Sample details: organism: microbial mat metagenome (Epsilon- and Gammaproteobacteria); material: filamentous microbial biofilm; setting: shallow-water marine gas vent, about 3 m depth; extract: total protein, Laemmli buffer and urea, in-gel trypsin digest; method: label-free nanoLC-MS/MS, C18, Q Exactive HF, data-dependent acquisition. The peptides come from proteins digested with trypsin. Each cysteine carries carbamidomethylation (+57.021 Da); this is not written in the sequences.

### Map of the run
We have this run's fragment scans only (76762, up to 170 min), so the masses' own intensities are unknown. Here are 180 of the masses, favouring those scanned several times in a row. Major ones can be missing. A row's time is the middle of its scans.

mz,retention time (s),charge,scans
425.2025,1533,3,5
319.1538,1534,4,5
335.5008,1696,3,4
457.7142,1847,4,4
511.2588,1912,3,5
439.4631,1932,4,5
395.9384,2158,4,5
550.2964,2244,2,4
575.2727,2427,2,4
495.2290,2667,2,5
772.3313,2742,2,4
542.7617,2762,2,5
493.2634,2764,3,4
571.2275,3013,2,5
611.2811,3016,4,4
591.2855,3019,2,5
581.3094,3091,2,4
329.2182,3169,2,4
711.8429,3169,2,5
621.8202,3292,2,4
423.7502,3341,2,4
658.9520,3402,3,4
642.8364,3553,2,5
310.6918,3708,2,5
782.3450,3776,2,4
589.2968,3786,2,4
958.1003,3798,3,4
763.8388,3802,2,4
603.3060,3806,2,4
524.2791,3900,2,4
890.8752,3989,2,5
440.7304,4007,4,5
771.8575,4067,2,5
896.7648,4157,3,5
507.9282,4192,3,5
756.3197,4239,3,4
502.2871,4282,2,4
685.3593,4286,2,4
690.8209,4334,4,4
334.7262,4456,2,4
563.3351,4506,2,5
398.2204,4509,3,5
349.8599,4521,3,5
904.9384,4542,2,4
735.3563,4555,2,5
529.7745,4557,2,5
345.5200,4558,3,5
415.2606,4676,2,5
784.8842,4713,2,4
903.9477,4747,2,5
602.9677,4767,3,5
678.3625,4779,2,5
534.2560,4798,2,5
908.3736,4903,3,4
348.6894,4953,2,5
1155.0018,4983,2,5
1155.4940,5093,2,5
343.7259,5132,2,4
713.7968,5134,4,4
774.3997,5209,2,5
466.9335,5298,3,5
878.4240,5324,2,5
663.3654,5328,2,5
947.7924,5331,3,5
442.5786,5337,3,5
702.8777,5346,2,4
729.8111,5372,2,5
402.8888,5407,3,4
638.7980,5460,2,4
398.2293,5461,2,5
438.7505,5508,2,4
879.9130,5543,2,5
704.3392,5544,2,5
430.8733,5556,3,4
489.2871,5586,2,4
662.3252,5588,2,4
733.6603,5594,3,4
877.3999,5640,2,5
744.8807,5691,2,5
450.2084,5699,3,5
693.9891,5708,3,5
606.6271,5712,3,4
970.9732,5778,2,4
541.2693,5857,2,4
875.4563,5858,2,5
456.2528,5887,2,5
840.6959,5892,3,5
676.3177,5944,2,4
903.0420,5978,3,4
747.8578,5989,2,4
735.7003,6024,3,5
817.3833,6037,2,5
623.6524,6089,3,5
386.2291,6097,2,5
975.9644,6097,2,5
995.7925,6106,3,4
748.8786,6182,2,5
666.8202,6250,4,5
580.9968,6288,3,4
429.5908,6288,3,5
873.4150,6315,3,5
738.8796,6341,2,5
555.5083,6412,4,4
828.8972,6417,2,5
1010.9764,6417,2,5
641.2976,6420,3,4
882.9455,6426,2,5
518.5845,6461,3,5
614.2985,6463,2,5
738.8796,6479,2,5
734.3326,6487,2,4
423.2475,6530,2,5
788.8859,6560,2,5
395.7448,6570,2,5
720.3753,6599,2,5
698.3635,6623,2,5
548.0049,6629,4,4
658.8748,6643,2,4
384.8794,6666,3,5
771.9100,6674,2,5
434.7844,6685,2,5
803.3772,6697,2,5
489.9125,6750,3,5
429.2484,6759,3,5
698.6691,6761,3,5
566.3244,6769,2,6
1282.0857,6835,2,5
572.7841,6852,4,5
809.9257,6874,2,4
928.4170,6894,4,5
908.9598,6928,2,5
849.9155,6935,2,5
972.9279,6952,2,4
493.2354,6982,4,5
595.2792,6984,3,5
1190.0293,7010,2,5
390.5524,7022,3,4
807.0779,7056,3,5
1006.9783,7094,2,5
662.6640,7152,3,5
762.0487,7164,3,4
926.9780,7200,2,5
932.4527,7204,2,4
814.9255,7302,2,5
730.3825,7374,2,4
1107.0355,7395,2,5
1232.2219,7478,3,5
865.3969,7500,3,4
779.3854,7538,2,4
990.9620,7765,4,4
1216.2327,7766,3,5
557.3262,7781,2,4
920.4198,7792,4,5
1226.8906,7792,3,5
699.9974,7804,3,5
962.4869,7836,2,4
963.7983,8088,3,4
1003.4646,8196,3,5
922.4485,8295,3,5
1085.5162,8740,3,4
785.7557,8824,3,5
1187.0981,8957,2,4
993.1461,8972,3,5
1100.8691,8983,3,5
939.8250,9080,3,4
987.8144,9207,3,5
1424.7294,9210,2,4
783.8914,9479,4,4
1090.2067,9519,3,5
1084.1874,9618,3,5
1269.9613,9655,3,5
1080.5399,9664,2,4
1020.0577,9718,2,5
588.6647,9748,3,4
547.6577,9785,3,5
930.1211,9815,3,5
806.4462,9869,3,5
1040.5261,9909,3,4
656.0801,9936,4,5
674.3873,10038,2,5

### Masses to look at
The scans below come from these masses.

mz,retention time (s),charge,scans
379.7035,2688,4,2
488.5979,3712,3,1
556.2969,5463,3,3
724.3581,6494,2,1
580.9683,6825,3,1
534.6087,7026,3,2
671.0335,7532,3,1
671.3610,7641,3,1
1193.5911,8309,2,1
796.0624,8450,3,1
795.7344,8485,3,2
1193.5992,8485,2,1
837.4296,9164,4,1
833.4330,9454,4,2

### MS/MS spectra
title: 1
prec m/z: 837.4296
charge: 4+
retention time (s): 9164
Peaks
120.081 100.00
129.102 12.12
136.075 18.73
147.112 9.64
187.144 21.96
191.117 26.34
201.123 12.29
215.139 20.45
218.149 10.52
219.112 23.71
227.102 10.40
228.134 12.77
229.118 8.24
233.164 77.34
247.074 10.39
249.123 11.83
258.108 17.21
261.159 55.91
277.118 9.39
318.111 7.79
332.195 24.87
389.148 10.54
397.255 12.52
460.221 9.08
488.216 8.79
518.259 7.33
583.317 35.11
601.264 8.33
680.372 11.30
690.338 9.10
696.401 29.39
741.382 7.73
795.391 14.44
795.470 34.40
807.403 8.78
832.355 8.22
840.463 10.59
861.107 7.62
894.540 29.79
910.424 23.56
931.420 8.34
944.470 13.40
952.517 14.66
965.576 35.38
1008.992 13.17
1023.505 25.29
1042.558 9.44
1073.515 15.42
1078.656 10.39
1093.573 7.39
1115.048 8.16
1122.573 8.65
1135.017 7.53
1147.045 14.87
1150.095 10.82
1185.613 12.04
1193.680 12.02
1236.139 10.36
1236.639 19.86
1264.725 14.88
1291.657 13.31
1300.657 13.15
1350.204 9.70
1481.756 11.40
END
Sequences that fit:
#1 FLAADMVQTANSGHPGAPM(+15.99)GLADIAVVLGEHLK [98%]
Annotation: imm(F) = 120.081, a2 = 233.164, b2 = 261.159, y9 = 965.576, y5 = 583.317, y7 = 795.470, y8 = 894.540, y6 = 696.401, b3 = 332.195, y25^2 13C = 1236.639, internal AAD = 258.108, y12 = 1264.725, y19^2 = 952.517, y26-NH3^2 = 1291.657, internal VQ = 228.134, y3 = 397.255, internal DI-CO = 201.123, y1-H2O = 129.102, y24^2 = 1185.613, y11 = 1193.680, y23^2 = 1150.095, internal AADM = 389.148, internal DM = 247.074, y10 = 1078.656, y25^2 = 1236.139, y1 = 147.112, internal MVQT = 460.221, internal PM(+15.99)GLAD = 601.264, internal DI = 229.118, internal ADM = 318.111, b23^2 = 1135.017, b5 = 518.259

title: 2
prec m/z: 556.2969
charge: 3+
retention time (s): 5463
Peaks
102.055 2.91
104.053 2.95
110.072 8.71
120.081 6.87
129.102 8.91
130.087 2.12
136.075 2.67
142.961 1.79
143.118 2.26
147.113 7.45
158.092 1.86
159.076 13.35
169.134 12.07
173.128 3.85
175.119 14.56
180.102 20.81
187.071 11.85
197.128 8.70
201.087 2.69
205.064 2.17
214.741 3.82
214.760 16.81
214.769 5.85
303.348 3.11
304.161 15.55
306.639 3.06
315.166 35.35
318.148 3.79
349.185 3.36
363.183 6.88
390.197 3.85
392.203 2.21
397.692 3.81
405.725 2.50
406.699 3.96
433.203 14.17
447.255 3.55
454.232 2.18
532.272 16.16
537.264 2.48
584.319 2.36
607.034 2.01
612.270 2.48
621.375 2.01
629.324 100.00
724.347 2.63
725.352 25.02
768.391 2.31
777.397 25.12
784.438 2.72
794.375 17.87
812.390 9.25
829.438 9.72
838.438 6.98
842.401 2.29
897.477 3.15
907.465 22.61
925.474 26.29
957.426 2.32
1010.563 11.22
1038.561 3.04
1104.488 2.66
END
Sequences that fit:
#1 IPNRDEISIPVEER [99%]
Annotation: y5 = 629.324, y5^2 = 315.166, b8 = 925.474, y13^2 = 777.397, b6 = 725.352, b8-H2O = 907.465, y4 = 532.272, y2 = 304.161, y1 = 175.119, y3 = 433.203, internal PV-CO = 169.134, a9 = 1010.563, y7 = 829.438, internal PV = 197.128, b7 = 838.438, b6^2 = 363.183, a8 = 897.477, b9 = 1038.561, imm(E) = 102.055, internal PNRDE = 612.270, y13-H2O^2 = 768.391, b8-H2O^2 = 454.232, y1-NH3 = 158.092

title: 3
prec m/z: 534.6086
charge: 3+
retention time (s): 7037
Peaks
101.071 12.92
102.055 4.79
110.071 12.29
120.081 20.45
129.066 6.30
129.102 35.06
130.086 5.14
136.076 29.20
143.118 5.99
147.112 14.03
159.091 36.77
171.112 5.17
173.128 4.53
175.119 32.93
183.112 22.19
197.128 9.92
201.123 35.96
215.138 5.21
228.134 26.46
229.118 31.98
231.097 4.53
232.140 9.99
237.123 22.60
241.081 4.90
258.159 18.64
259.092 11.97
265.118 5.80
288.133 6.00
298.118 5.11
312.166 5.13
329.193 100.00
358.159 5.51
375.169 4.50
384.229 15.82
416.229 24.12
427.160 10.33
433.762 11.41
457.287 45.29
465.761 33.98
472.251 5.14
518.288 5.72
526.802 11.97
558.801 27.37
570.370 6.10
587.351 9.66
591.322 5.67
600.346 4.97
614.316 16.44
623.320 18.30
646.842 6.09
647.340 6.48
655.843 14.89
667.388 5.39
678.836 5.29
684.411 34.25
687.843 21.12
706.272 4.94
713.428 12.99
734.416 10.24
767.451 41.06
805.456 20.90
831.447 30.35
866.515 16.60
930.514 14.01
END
Sequences that fit:
#1 GAVEEWVM(+15.99)NIKPGR [99%]
Annotation: y3 = 329.193, y4 = 457.287, y7-CH4SO = 767.451, imm(W) = 159.091, internal VE-CO = 201.123, y6 = 684.411, y8^2 = 465.761, y1 = 175.119, internal VE = 229.118, y7 = 831.447, y9^2 = 558.801, b3 = 228.134, y7^2 = 416.229, y11^2 = 687.843, y10^2 = 623.320, y8-CH4SO = 866.515, y10-H2O^2 = 614.316, y7-CH4SO^2 = 384.229, y11-CH4SO^2 = 655.843, y8 = 930.514, a2 = 101.071, internal EE = 259.092, y9-CH4SO^2 = 526.802, y8-CH4SO^2 = 433.762, y2 = 232.140, b2 = 129.066, y5 = 570.370, internal AV-CO = 143.118, y10-CH4SO^2 = 591.322, internal VEE = 358.159, y6-NH3 = 667.388, y11-H2O^2 = 678.836, internal AV = 171.112, y3-NH3 = 312.166, internal EE-H2O = 241.081, imm(E) = 102.055, internal EE-CO = 231.097, internal M(+15.99)NI = 375.169

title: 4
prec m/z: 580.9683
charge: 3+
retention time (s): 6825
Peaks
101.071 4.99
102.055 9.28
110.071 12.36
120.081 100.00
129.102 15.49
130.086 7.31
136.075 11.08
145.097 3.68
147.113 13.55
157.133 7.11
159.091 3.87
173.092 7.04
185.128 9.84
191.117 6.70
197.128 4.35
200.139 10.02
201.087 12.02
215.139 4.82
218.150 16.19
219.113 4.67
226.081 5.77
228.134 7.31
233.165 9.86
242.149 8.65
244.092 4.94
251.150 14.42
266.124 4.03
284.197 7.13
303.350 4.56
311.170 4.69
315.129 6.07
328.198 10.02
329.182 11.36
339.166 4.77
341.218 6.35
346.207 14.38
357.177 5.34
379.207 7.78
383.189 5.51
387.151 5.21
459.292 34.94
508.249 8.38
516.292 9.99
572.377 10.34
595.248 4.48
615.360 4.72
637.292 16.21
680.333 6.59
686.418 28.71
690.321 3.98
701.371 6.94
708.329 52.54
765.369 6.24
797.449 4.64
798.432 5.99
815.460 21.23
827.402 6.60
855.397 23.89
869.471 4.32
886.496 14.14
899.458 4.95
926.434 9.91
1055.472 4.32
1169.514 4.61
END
Sequences that fit:
#1 LGIM(+15.99)TDKIENPSLKK with a calcium ion in place of two protons (+37.947 Da) (unlocalised) [40%]
Annotation: y6 = 686.418, y7 = 815.460, y1-H2O = 129.102, y1 = 147.113, y5 = 572.377, b8 = 926.434, imm(E) = 102.055, y1-NH3 = 130.086, b3 = 284.197, y7-NH3 = 798.432, y7-H2O = 797.449, b10 = 1169.514, b9 = 1055.472

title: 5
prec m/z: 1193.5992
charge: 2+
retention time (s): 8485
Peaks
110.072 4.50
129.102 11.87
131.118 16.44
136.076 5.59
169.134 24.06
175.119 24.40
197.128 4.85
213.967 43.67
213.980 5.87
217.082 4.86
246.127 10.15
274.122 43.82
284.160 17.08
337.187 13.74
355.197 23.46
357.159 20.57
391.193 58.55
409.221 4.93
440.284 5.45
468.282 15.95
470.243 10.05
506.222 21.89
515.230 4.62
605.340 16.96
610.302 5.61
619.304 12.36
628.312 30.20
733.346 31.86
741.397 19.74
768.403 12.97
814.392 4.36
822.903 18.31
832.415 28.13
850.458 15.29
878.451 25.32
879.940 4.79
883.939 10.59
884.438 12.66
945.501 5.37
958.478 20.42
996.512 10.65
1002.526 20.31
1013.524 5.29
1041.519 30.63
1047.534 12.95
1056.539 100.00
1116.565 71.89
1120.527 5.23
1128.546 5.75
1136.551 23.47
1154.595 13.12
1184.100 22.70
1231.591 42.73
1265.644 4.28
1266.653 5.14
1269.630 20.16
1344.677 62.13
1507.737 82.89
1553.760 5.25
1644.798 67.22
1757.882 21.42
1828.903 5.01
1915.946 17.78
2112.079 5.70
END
Sequences that fit:
#1 ICPVSALHYLDNGIVNIDSER isolated at M+1 [99%]
Annotation: y19^2 = 1056.539, y13 = 1507.737, y10 = 1116.565, y14 = 1644.798, y12 = 1344.677, y3 = 391.193, b2 = 274.122, y11 = 1231.591, y6 = 733.346, b9 = 1041.519, b6 = 628.312, y7 = 832.415, b8 = 878.451, y1 = 175.119, internal PV-CO = 169.134, y20^2 = 1136.551, internal PVSA = 355.197, parent-H2O^2 = 1184.100, y4 = 506.222, y15 = 1757.882, internal CPV = 357.159, y17^2 = 958.478, y9 = 1002.526, b11 = 1269.630, b7 = 741.397, y14^2 = 822.903, y17 = 1915.946, internal PVS = 284.160, internal PVSALH = 605.340, internal PVSAL = 468.282, a8 = 850.458, b10 = 1154.595, y19-H2O^2 = 1047.534, y5 = 619.304, a2 = 246.127, b4 = 470.243, y19 = 2112.079, b6-H2O = 610.302, imm(Y) = 136.076, internal IVNI = 440.284, y8 = 945.501, a9 = 1013.524, y16 = 1828.903, internal SALH = 409.221, internal SE = 217.082, internal PV = 197.128, imm(H) = 110.072

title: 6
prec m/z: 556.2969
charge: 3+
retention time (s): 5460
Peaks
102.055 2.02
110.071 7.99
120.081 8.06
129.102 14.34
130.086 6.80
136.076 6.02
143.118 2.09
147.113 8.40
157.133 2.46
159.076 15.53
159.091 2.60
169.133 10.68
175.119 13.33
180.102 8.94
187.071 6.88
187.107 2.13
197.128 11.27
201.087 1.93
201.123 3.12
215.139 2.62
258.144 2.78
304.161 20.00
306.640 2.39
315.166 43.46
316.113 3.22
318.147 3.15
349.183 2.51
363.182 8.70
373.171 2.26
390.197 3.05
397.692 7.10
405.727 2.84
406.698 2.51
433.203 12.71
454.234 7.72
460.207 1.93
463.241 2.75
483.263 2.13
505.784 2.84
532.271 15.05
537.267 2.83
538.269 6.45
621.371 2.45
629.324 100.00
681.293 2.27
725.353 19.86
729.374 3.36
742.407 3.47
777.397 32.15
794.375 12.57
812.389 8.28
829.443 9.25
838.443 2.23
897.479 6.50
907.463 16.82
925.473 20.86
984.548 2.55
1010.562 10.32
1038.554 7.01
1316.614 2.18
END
The same precursor as scan 2 and at about the same time. The peaks in common include that scan's y1, y2, y3, y4, y5, y5^2, y7 and y13^2.
Sequences that fit:
#1 IPNRDEISIPVEER [99%]
Annotation: y5 = 629.324, y5^2 = 315.166, y13^2 = 777.397, b8 = 925.473, y2 = 304.161, b6 = 725.353, b8-H2O = 907.463, y4 = 532.271, y1 = 175.119, y3 = 433.203, internal PV = 197.128, internal PV-CO = 169.133, a9 = 1010.562, y7 = 829.443, b6^2 = 363.182, b8-H2O^2 = 454.234, b9 = 1038.554, a8 = 897.479, y6 = 742.407, internal IS = 201.123, b8^2 = 463.241, b7 = 838.443, imm(E) = 102.055

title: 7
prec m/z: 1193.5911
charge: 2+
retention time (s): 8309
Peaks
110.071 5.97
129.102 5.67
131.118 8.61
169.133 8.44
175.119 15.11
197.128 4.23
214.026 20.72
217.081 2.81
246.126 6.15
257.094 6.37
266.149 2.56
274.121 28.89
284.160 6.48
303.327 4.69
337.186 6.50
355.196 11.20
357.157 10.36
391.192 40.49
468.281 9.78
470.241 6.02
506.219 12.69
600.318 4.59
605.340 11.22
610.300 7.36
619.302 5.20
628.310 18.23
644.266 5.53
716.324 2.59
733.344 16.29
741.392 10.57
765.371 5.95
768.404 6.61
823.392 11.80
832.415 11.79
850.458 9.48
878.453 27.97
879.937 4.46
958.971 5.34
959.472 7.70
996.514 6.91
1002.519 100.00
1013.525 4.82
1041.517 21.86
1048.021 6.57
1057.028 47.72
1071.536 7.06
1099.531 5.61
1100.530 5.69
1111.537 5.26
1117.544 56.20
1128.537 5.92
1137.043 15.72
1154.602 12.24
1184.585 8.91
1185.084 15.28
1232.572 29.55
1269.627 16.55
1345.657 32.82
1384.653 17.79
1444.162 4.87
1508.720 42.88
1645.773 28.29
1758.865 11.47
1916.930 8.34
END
Sequences that fit:
#1 ICPVSALHYLDN(+0.98)GIVNIDSER [99%]
Annotation: y9 = 1002.519, y10 = 1117.544, y19^2 = 1057.028, y13 = 1508.720, y3 = 391.192, y12 = 1345.657, y11 = 1232.572, b2 = 274.121, y14 = 1645.773, b8 = 878.453, b9 = 1041.517, b6 = 628.310, b12 = 1384.653, b11 = 1269.627, y6 = 733.344, y20^2 = 1137.043, parent-H2O^2 13C = 1185.084, y1 = 175.119, y4 = 506.219, b10 = 1154.602, y14^2 = 823.392, y7 = 832.415, y15 = 1758.865, internal PVSALH = 605.340, internal PVSA = 355.196, b7 = 741.392, internal CPV = 357.157, internal PVSAL = 468.281, a8 = 850.458, parent-H2O^2 = 1184.585, internal PV-CO = 169.133, y17 = 1916.930, y17^2 13C = 959.472, b6-H2O = 610.300, y19-H2O^2 = 1048.021, internal PVS = 284.160, a2 = 246.126, b4 = 470.241, imm(H) = 110.071, y20-NH3^2 = 1128.537, y10-H2O 13C = 1100.530, y10-H2O = 1099.531, y17^2 = 958.971, y5 = 619.302, a9 = 1013.525, a6 = 600.318, y15^2 = 879.937, internal PV = 197.128, internal SE = 217.081, y6-NH3 = 716.324, internal PVS-H2O = 266.149

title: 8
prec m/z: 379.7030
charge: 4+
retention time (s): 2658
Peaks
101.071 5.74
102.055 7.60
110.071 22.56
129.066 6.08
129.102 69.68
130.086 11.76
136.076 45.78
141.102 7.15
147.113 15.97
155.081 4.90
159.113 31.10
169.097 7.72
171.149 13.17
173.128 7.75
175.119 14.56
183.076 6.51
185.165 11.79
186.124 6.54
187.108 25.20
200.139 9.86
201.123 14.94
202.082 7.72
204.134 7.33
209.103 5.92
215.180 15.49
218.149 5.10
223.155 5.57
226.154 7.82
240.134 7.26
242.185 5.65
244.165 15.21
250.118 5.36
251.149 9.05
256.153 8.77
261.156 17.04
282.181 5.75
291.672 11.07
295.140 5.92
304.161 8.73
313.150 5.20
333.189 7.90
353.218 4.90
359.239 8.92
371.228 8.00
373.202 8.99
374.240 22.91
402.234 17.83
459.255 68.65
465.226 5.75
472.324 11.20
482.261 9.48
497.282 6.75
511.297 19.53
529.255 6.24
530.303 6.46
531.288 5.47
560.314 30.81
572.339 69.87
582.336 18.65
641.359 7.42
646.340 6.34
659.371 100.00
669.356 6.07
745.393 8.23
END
Sequences that fit:
#1 LKEAQSNYAHLGGK [99%]
Annotation: y1-H2O = 129.102, imm(Y) = 136.076, y2-NH3 = 187.108, y4 = 374.240, imm(H) = 110.071, y5 = 511.297, y6 = 582.336, y3 = 261.156, y1 = 147.113, y1-NH3 = 130.086, y6^2 = 291.672, y7^2 = 373.202, y5^2 = 256.153, y7 = 745.393, b3 = 371.228, imm(E) = 102.055, y2 = 204.134, y2-H2O = 186.124, y10-NH3^2 = 529.255, y9-NH3^2 = 465.226, imm(Q) = 101.071, b2 = 242.185, b3-H2O = 353.218

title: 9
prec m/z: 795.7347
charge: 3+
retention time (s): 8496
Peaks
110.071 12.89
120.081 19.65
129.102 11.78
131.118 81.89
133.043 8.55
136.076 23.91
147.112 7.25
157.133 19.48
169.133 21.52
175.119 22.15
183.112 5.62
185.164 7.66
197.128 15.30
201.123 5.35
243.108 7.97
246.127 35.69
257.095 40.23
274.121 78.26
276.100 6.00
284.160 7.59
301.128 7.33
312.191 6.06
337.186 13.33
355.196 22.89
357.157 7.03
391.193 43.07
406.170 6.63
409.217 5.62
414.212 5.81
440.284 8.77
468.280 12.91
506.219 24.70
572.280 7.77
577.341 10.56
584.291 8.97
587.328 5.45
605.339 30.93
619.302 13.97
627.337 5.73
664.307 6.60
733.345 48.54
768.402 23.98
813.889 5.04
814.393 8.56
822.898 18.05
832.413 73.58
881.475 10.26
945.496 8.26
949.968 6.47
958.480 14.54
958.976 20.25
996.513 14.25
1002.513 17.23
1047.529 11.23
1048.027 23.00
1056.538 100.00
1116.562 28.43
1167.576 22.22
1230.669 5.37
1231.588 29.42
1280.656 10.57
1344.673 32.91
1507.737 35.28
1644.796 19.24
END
Against scan 7, this peptide measures about 0.99 Da lighter. The peaks in common include scan 7's b2, y1, y3, y4, y5, y6, y7 and y9. Moved by the same mass: that scan's y10 to 1116.562, y11 to 1231.588, y12 to 1344.673, y13 to 1507.737, y14 to 1644.796.
Sequences that fit:
#1 ICPVSALHYLDNGIVNIDSER [99%]
Annotation: y19^2 = 1056.538, b2 = 274.121, y7 = 832.413, y6 = 733.345, y3 = 391.193, a2 = 246.127, y13 = 1507.737, y12 = 1344.673, internal PVSALH = 605.339, y11 = 1231.588, y10 = 1116.562, y4 = 506.219, imm(Y) = 136.076, y19-NH3^2 = 1048.027, internal PVSA = 355.196, y1 = 175.119, internal PV-CO = 169.133, y17^2 13C = 958.976, y14 = 1644.796, y14^2 = 822.898, y9 = 1002.513, internal PV = 197.128, y17^2 = 958.480, y5 = 619.302, internal PVSAL = 468.280, imm(H) = 110.071, y19-H2O^2 = 1047.529, internal IVNI = 440.284, y14-H2O^2 13C = 814.393, imm(C(cam)) = 133.043, y8 = 945.496, internal PVS = 284.160, internal HY = 301.128, internal CPV = 357.157, y17-NH3^2 = 949.968, internal LHY = 414.212, internal SALH = 409.217, y14-H2O^2 = 813.889

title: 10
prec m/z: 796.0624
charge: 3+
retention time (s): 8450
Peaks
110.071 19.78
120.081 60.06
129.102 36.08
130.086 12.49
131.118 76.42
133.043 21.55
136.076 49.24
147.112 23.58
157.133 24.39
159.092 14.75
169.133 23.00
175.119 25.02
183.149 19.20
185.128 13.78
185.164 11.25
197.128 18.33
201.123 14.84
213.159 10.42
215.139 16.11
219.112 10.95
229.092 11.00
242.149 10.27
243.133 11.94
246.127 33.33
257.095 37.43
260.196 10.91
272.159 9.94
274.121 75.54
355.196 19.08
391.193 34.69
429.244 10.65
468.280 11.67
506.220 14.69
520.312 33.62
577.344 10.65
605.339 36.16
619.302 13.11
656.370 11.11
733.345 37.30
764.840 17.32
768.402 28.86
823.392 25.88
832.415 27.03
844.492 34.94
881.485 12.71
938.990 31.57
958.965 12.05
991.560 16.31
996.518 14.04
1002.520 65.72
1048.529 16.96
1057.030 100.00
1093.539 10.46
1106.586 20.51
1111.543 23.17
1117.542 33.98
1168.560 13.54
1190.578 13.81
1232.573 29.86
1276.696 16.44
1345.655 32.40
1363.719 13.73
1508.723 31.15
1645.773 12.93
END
Same neutral mass as scan 7, in a different charge state, but 2 min later. Shared peaks include scan 7's y10, y11, y12, y13, y14, y14^2, y17^2 and y19^2.
Sequences that fit:
#1 ICPVSALHYLDN(+0.98)GIVNIDSER [99%]
Annotation: y19^2 = 1057.030, b2 = 274.121, y9 = 1002.520, imm(Y) = 136.076, y6 = 733.345, internal PVSALH = 605.339, y3 = 391.193, y10 = 1117.542, a2 = 246.127, y12 = 1345.655, y13 = 1508.723, y11 = 1232.573, y7 = 832.415, y14^2 = 823.392, y1 = 175.119, internal AL-CO = 157.133, internal PV-CO = 169.133, imm(C(cam)) = 133.043, imm(H) = 110.071, internal PVSA = 355.196, internal PV = 197.128, y4 = 506.220, internal AL = 185.128, y5 = 619.302, y14 = 1645.773, y17^2 = 958.965, internal PVSAL = 468.280, internal IV-CO = 185.164, internal IV = 213.159, internal SAL = 272.159

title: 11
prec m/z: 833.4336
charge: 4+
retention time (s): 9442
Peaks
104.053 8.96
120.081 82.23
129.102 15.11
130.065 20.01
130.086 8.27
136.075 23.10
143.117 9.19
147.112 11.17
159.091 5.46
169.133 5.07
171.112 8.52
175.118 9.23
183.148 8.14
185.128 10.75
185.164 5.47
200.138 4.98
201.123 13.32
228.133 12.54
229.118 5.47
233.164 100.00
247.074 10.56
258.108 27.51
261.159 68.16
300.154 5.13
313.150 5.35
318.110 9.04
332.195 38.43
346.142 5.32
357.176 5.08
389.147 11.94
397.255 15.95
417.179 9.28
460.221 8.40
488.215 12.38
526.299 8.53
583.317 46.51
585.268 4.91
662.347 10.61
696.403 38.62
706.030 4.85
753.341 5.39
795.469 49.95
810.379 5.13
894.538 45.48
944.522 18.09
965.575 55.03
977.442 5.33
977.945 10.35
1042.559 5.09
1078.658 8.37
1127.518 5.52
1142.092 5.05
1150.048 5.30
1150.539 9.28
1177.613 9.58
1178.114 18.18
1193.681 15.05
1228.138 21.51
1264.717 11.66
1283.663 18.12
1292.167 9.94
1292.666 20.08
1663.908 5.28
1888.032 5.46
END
Relative to scan 1, this peptide measures about 15.98 Da lighter. Recurring here: scan 1's y5, y6, y7, y8, y9, y10, y11 and y12. Moved by the same mass, divided by the ion's charge: that scan's y19^2 to 944.522, y23^2 to 1142.092, y24^2 to 1177.613, y25^2 to 1228.138.
Sequences that fit:
#1 FLAADMVQTANSGHPGAPMGLADIAVVLGEHLK [99%]
Annotation: a2 = 233.164, imm(F) = 120.081, b2 = 261.159, y9 = 965.575, y7 = 795.469, y5 = 583.317, y8 = 894.538, y6 = 696.403, b3 = 332.195, internal AAD = 258.108, y25^2 = 1228.138, y26^2 13C = 1292.666, y24^2 13C = 1178.114, y26-NH3^2 = 1283.663, y19^2 = 944.522, y3 = 397.255, y1-H2O = 129.102, y11 = 1193.681, internal DI-CO = 201.123, internal VQ = 228.133, internal AADM = 389.147, y12 = 1264.717, y1 = 147.112, internal LA = 185.128, internal DM = 247.074, b20^2 13C = 977.945, y26^2 = 1292.167, y24^2 = 1177.613, internal ADMV = 417.179, internal GL-CO = 143.117, internal ADM = 318.110, imm(M) = 104.053, y4 = 526.299, internal GL = 171.112, internal MVQT = 460.221, y10 = 1078.658, y1-NH3 = 130.086, internal DI = 229.118, y19 = 1888.032, b20^2 = 977.442, internal DMV = 346.142, internal LAD = 300.154, internal GLAD = 357.176, y23^2 = 1142.092, internal VQ-CO = 200.138, internal PMGLAD = 585.268

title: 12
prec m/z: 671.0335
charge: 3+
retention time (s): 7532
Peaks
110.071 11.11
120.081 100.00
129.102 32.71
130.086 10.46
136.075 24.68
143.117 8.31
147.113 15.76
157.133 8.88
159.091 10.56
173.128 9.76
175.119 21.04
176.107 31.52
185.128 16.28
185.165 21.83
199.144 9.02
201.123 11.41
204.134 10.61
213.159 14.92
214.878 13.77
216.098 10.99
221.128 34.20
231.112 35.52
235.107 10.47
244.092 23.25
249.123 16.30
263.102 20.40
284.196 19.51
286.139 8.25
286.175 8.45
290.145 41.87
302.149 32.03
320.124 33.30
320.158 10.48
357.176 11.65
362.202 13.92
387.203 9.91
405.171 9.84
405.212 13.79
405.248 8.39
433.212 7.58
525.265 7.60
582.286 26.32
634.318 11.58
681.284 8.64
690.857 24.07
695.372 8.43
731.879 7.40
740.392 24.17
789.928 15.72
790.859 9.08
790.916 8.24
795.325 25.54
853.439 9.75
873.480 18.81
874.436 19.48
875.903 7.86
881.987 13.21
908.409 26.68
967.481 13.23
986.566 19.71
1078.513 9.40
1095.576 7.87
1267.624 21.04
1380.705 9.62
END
Sequences that fit:
#1 FTALVVIGDKNGTIGYGTGK [99%]
Annotation: imm(F) = 120.081, b2-H2O = 231.112, a2 = 221.128, y1-H2O = 129.102, b3-H2O = 302.149, y6 = 582.286, imm(Y) = 136.075, y15^2 = 740.392, y14^2 = 690.857, internal LV-CO = 185.165, y13 = 1267.624, internal ALV = 284.196, y18-NH3^2 = 873.480, b2 = 249.123, internal AL = 185.128, y1 = 147.113, y16^2 = 789.928, internal LV = 213.159, y4 = 362.202, y10 = 967.481, y18^2 = 881.987, y13^2 = 634.318, internal GTG = 216.098, y2 = 204.134, b3 = 320.158, y1-NH3 = 130.086, y9 = 853.439, y14 = 1380.705, internal VV = 199.144, internal AL-CO = 157.133, internal TAL = 286.175, y7 = 695.372, internal IGD = 286.139, y11 = 1095.576, y5 = 525.265, y15-NH3^2 = 731.879

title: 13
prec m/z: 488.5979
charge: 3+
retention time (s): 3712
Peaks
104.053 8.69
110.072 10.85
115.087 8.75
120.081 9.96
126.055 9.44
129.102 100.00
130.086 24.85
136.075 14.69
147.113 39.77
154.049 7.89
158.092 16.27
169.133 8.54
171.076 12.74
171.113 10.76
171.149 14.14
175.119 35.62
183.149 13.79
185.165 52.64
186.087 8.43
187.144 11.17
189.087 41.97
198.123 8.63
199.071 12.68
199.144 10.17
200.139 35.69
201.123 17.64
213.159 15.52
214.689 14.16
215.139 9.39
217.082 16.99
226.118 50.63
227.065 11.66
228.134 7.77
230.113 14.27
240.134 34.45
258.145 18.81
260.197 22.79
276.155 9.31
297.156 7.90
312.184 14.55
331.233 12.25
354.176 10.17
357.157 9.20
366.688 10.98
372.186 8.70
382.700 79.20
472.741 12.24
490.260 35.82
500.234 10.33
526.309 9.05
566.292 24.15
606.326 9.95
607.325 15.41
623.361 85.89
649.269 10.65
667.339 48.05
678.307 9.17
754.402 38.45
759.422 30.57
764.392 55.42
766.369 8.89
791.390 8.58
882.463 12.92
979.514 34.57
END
Sequences that fit:
#1 EKNIPQMPHTLR [99%]
Annotation: y5 = 623.361, y6 = 754.402, y8^2 = 490.260, y1 = 175.119, y8 = 979.514, b2-H2O = 240.134, b2 = 258.145, y1-NH3 = 158.092, y5^2 = 312.184, y7 = 882.463, imm(H) = 110.072, b3-H2O = 354.176, internal PQM = 357.157, y4 = 526.309, b3 = 372.186, imm(M) = 104.053

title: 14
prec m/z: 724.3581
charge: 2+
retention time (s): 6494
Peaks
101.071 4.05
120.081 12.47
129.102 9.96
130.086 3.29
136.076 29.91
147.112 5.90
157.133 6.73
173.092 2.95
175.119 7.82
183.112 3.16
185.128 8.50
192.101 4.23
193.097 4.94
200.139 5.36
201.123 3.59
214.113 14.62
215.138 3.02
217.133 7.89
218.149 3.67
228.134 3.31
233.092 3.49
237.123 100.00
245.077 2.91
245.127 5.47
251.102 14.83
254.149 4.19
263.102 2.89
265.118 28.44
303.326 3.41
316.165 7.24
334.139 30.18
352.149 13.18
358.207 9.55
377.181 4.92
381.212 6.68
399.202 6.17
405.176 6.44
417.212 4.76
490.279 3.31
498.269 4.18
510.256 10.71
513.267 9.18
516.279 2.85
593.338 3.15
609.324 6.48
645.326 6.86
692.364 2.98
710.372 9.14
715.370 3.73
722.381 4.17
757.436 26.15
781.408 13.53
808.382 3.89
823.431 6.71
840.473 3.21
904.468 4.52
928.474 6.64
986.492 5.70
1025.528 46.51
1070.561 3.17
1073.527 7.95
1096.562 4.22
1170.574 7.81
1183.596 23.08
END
Sequences that fit:
#1 TYSAPFATVEYAK [99%]
Annotation: a2 = 237.123, y9 = 1025.528, b3-H2O = 334.139, imm(Y) = 136.076, b2 = 265.118, y11 = 1183.596, internal YS = 251.102, y7 = 781.408, b3 = 352.149, imm(F) = 120.081, y4 = 510.256, y1-H2O = 129.102, y9^2 = 513.267, y6 = 710.372, internal PF-CO = 217.133, internal APF = 316.165, internal PFATVE = 645.326, y3 = 381.212, y8 = 928.474, y5 = 609.324, b4-H2O = 405.176, y1 = 147.112, internal PF = 245.127, y2-H2O = 200.139, internal PFAT = 417.212, y10 = 1096.562, y2 = 218.149, y2-NH3 = 201.123, internal YS-H2O = 233.092, y1-NH3 = 130.086, y6-H2O = 692.364, internal AT = 173.092, internal PFATV = 516.279

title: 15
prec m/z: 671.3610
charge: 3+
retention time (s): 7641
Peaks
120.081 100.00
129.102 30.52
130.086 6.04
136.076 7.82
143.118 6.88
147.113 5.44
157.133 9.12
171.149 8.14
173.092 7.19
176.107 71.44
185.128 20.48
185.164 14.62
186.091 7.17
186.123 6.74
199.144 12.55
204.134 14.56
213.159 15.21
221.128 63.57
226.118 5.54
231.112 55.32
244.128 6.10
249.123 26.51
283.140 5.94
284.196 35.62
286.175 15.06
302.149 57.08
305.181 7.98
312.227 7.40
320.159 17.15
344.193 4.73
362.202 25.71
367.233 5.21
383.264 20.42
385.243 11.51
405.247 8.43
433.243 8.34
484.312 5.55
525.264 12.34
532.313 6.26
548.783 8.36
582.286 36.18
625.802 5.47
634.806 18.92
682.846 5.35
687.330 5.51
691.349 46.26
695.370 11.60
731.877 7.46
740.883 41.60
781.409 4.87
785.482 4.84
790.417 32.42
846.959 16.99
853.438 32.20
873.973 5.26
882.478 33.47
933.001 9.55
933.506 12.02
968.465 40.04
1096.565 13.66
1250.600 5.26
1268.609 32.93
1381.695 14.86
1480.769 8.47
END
Compared with scan 12, the neutral mass is about 0.98 Da heavier. Recurring here: that scan's b3, y1, y2, y4, y5, y6, y7 and y9. Shifted by that mass, divided by the ion's charge: scan 12's y10 to 968.465, y11 to 1096.565, y13 to 1268.609, y13^2 to 634.806, y14 to 1381.695.
Sequences that fit:
#1 FTALVVIGDKN(+0.98)GTIGYGTGK [99%]
Annotation: imm(F) = 120.081, a2 = 221.128, b3-H2O = 302.149, b2-H2O = 231.112, y14^2 = 691.349, y15^2 = 740.883, y10 = 968.465, y6 = 582.286, internal ALV = 284.196, y18^2 = 882.478, y13 = 1268.609, y16^2 = 790.417, y9 = 853.438, y1-H2O = 129.102, b2 = 249.123, y4 = 362.202, internal AL = 185.128, internal ALVV = 383.264, y13^2 = 634.806, b3 = 320.159, y17^2 = 846.959, internal LV = 213.159, internal TAL = 286.175, y14 = 1381.695, internal LV-CO = 185.164, y2 = 204.134, y11 = 1096.565, internal VV = 199.144, y5 = 525.264, y19^2 13C = 933.506, y7 = 695.370, internal TALV = 385.243, y19^2 = 933.001, internal AL-CO = 157.133, y15 = 1480.769, a4 = 405.247, y11^2 = 548.783, b4 = 433.243, internal VV-CO = 171.149, y3 = 305.181, imm(Y) = 136.076, y15-H2O^2 = 731.877, internal LVV = 312.227, y4-NH3^2 = 173.092, y2-H2O = 186.123, b5 = 532.313, internal DK = 244.128, y1-NH3 = 130.086, y13-H2O^2 = 625.802, y1 = 147.113, y13-H2O = 1250.600, y18-NH3^2 = 873.973, y16-H2O^2 = 781.409, y4-H2O = 344.193

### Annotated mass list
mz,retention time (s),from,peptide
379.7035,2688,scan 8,LKEAQSNYAHLGGK
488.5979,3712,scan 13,EKNIPQMPHTLR
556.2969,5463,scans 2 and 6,IPNRDEISIPVEER
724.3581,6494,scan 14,TYSAPFATVEYAK
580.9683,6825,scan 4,LGIM(+15.99)TDKIENPSLKK + a calcium ion in place of two protons (+37.947 Da) (site open) (only a guess)
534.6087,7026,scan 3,GAVEEWVM(+15.99)NIKPGR
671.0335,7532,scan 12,FTALVVIGDKNGTIGYGTGK
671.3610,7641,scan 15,FTALVVIGDKN(+0.98)GTIGYGTGK
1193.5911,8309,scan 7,ICPVSALHYLDN(+0.98)GIVNIDSER
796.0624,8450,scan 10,ICPVSALHYLDN(+0.98)GIVNIDSER
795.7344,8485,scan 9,ICPVSALHYLDNGIVNIDSER
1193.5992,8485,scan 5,ICPVSALHYLDNGIVNIDSER isolated at M+1
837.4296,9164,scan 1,FLAADMVQTANSGHPGAPM(+15.99)GLADIAVVLGEHLK
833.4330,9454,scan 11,FLAADMVQTANSGHPGAPMGLADIAVVLGEHLK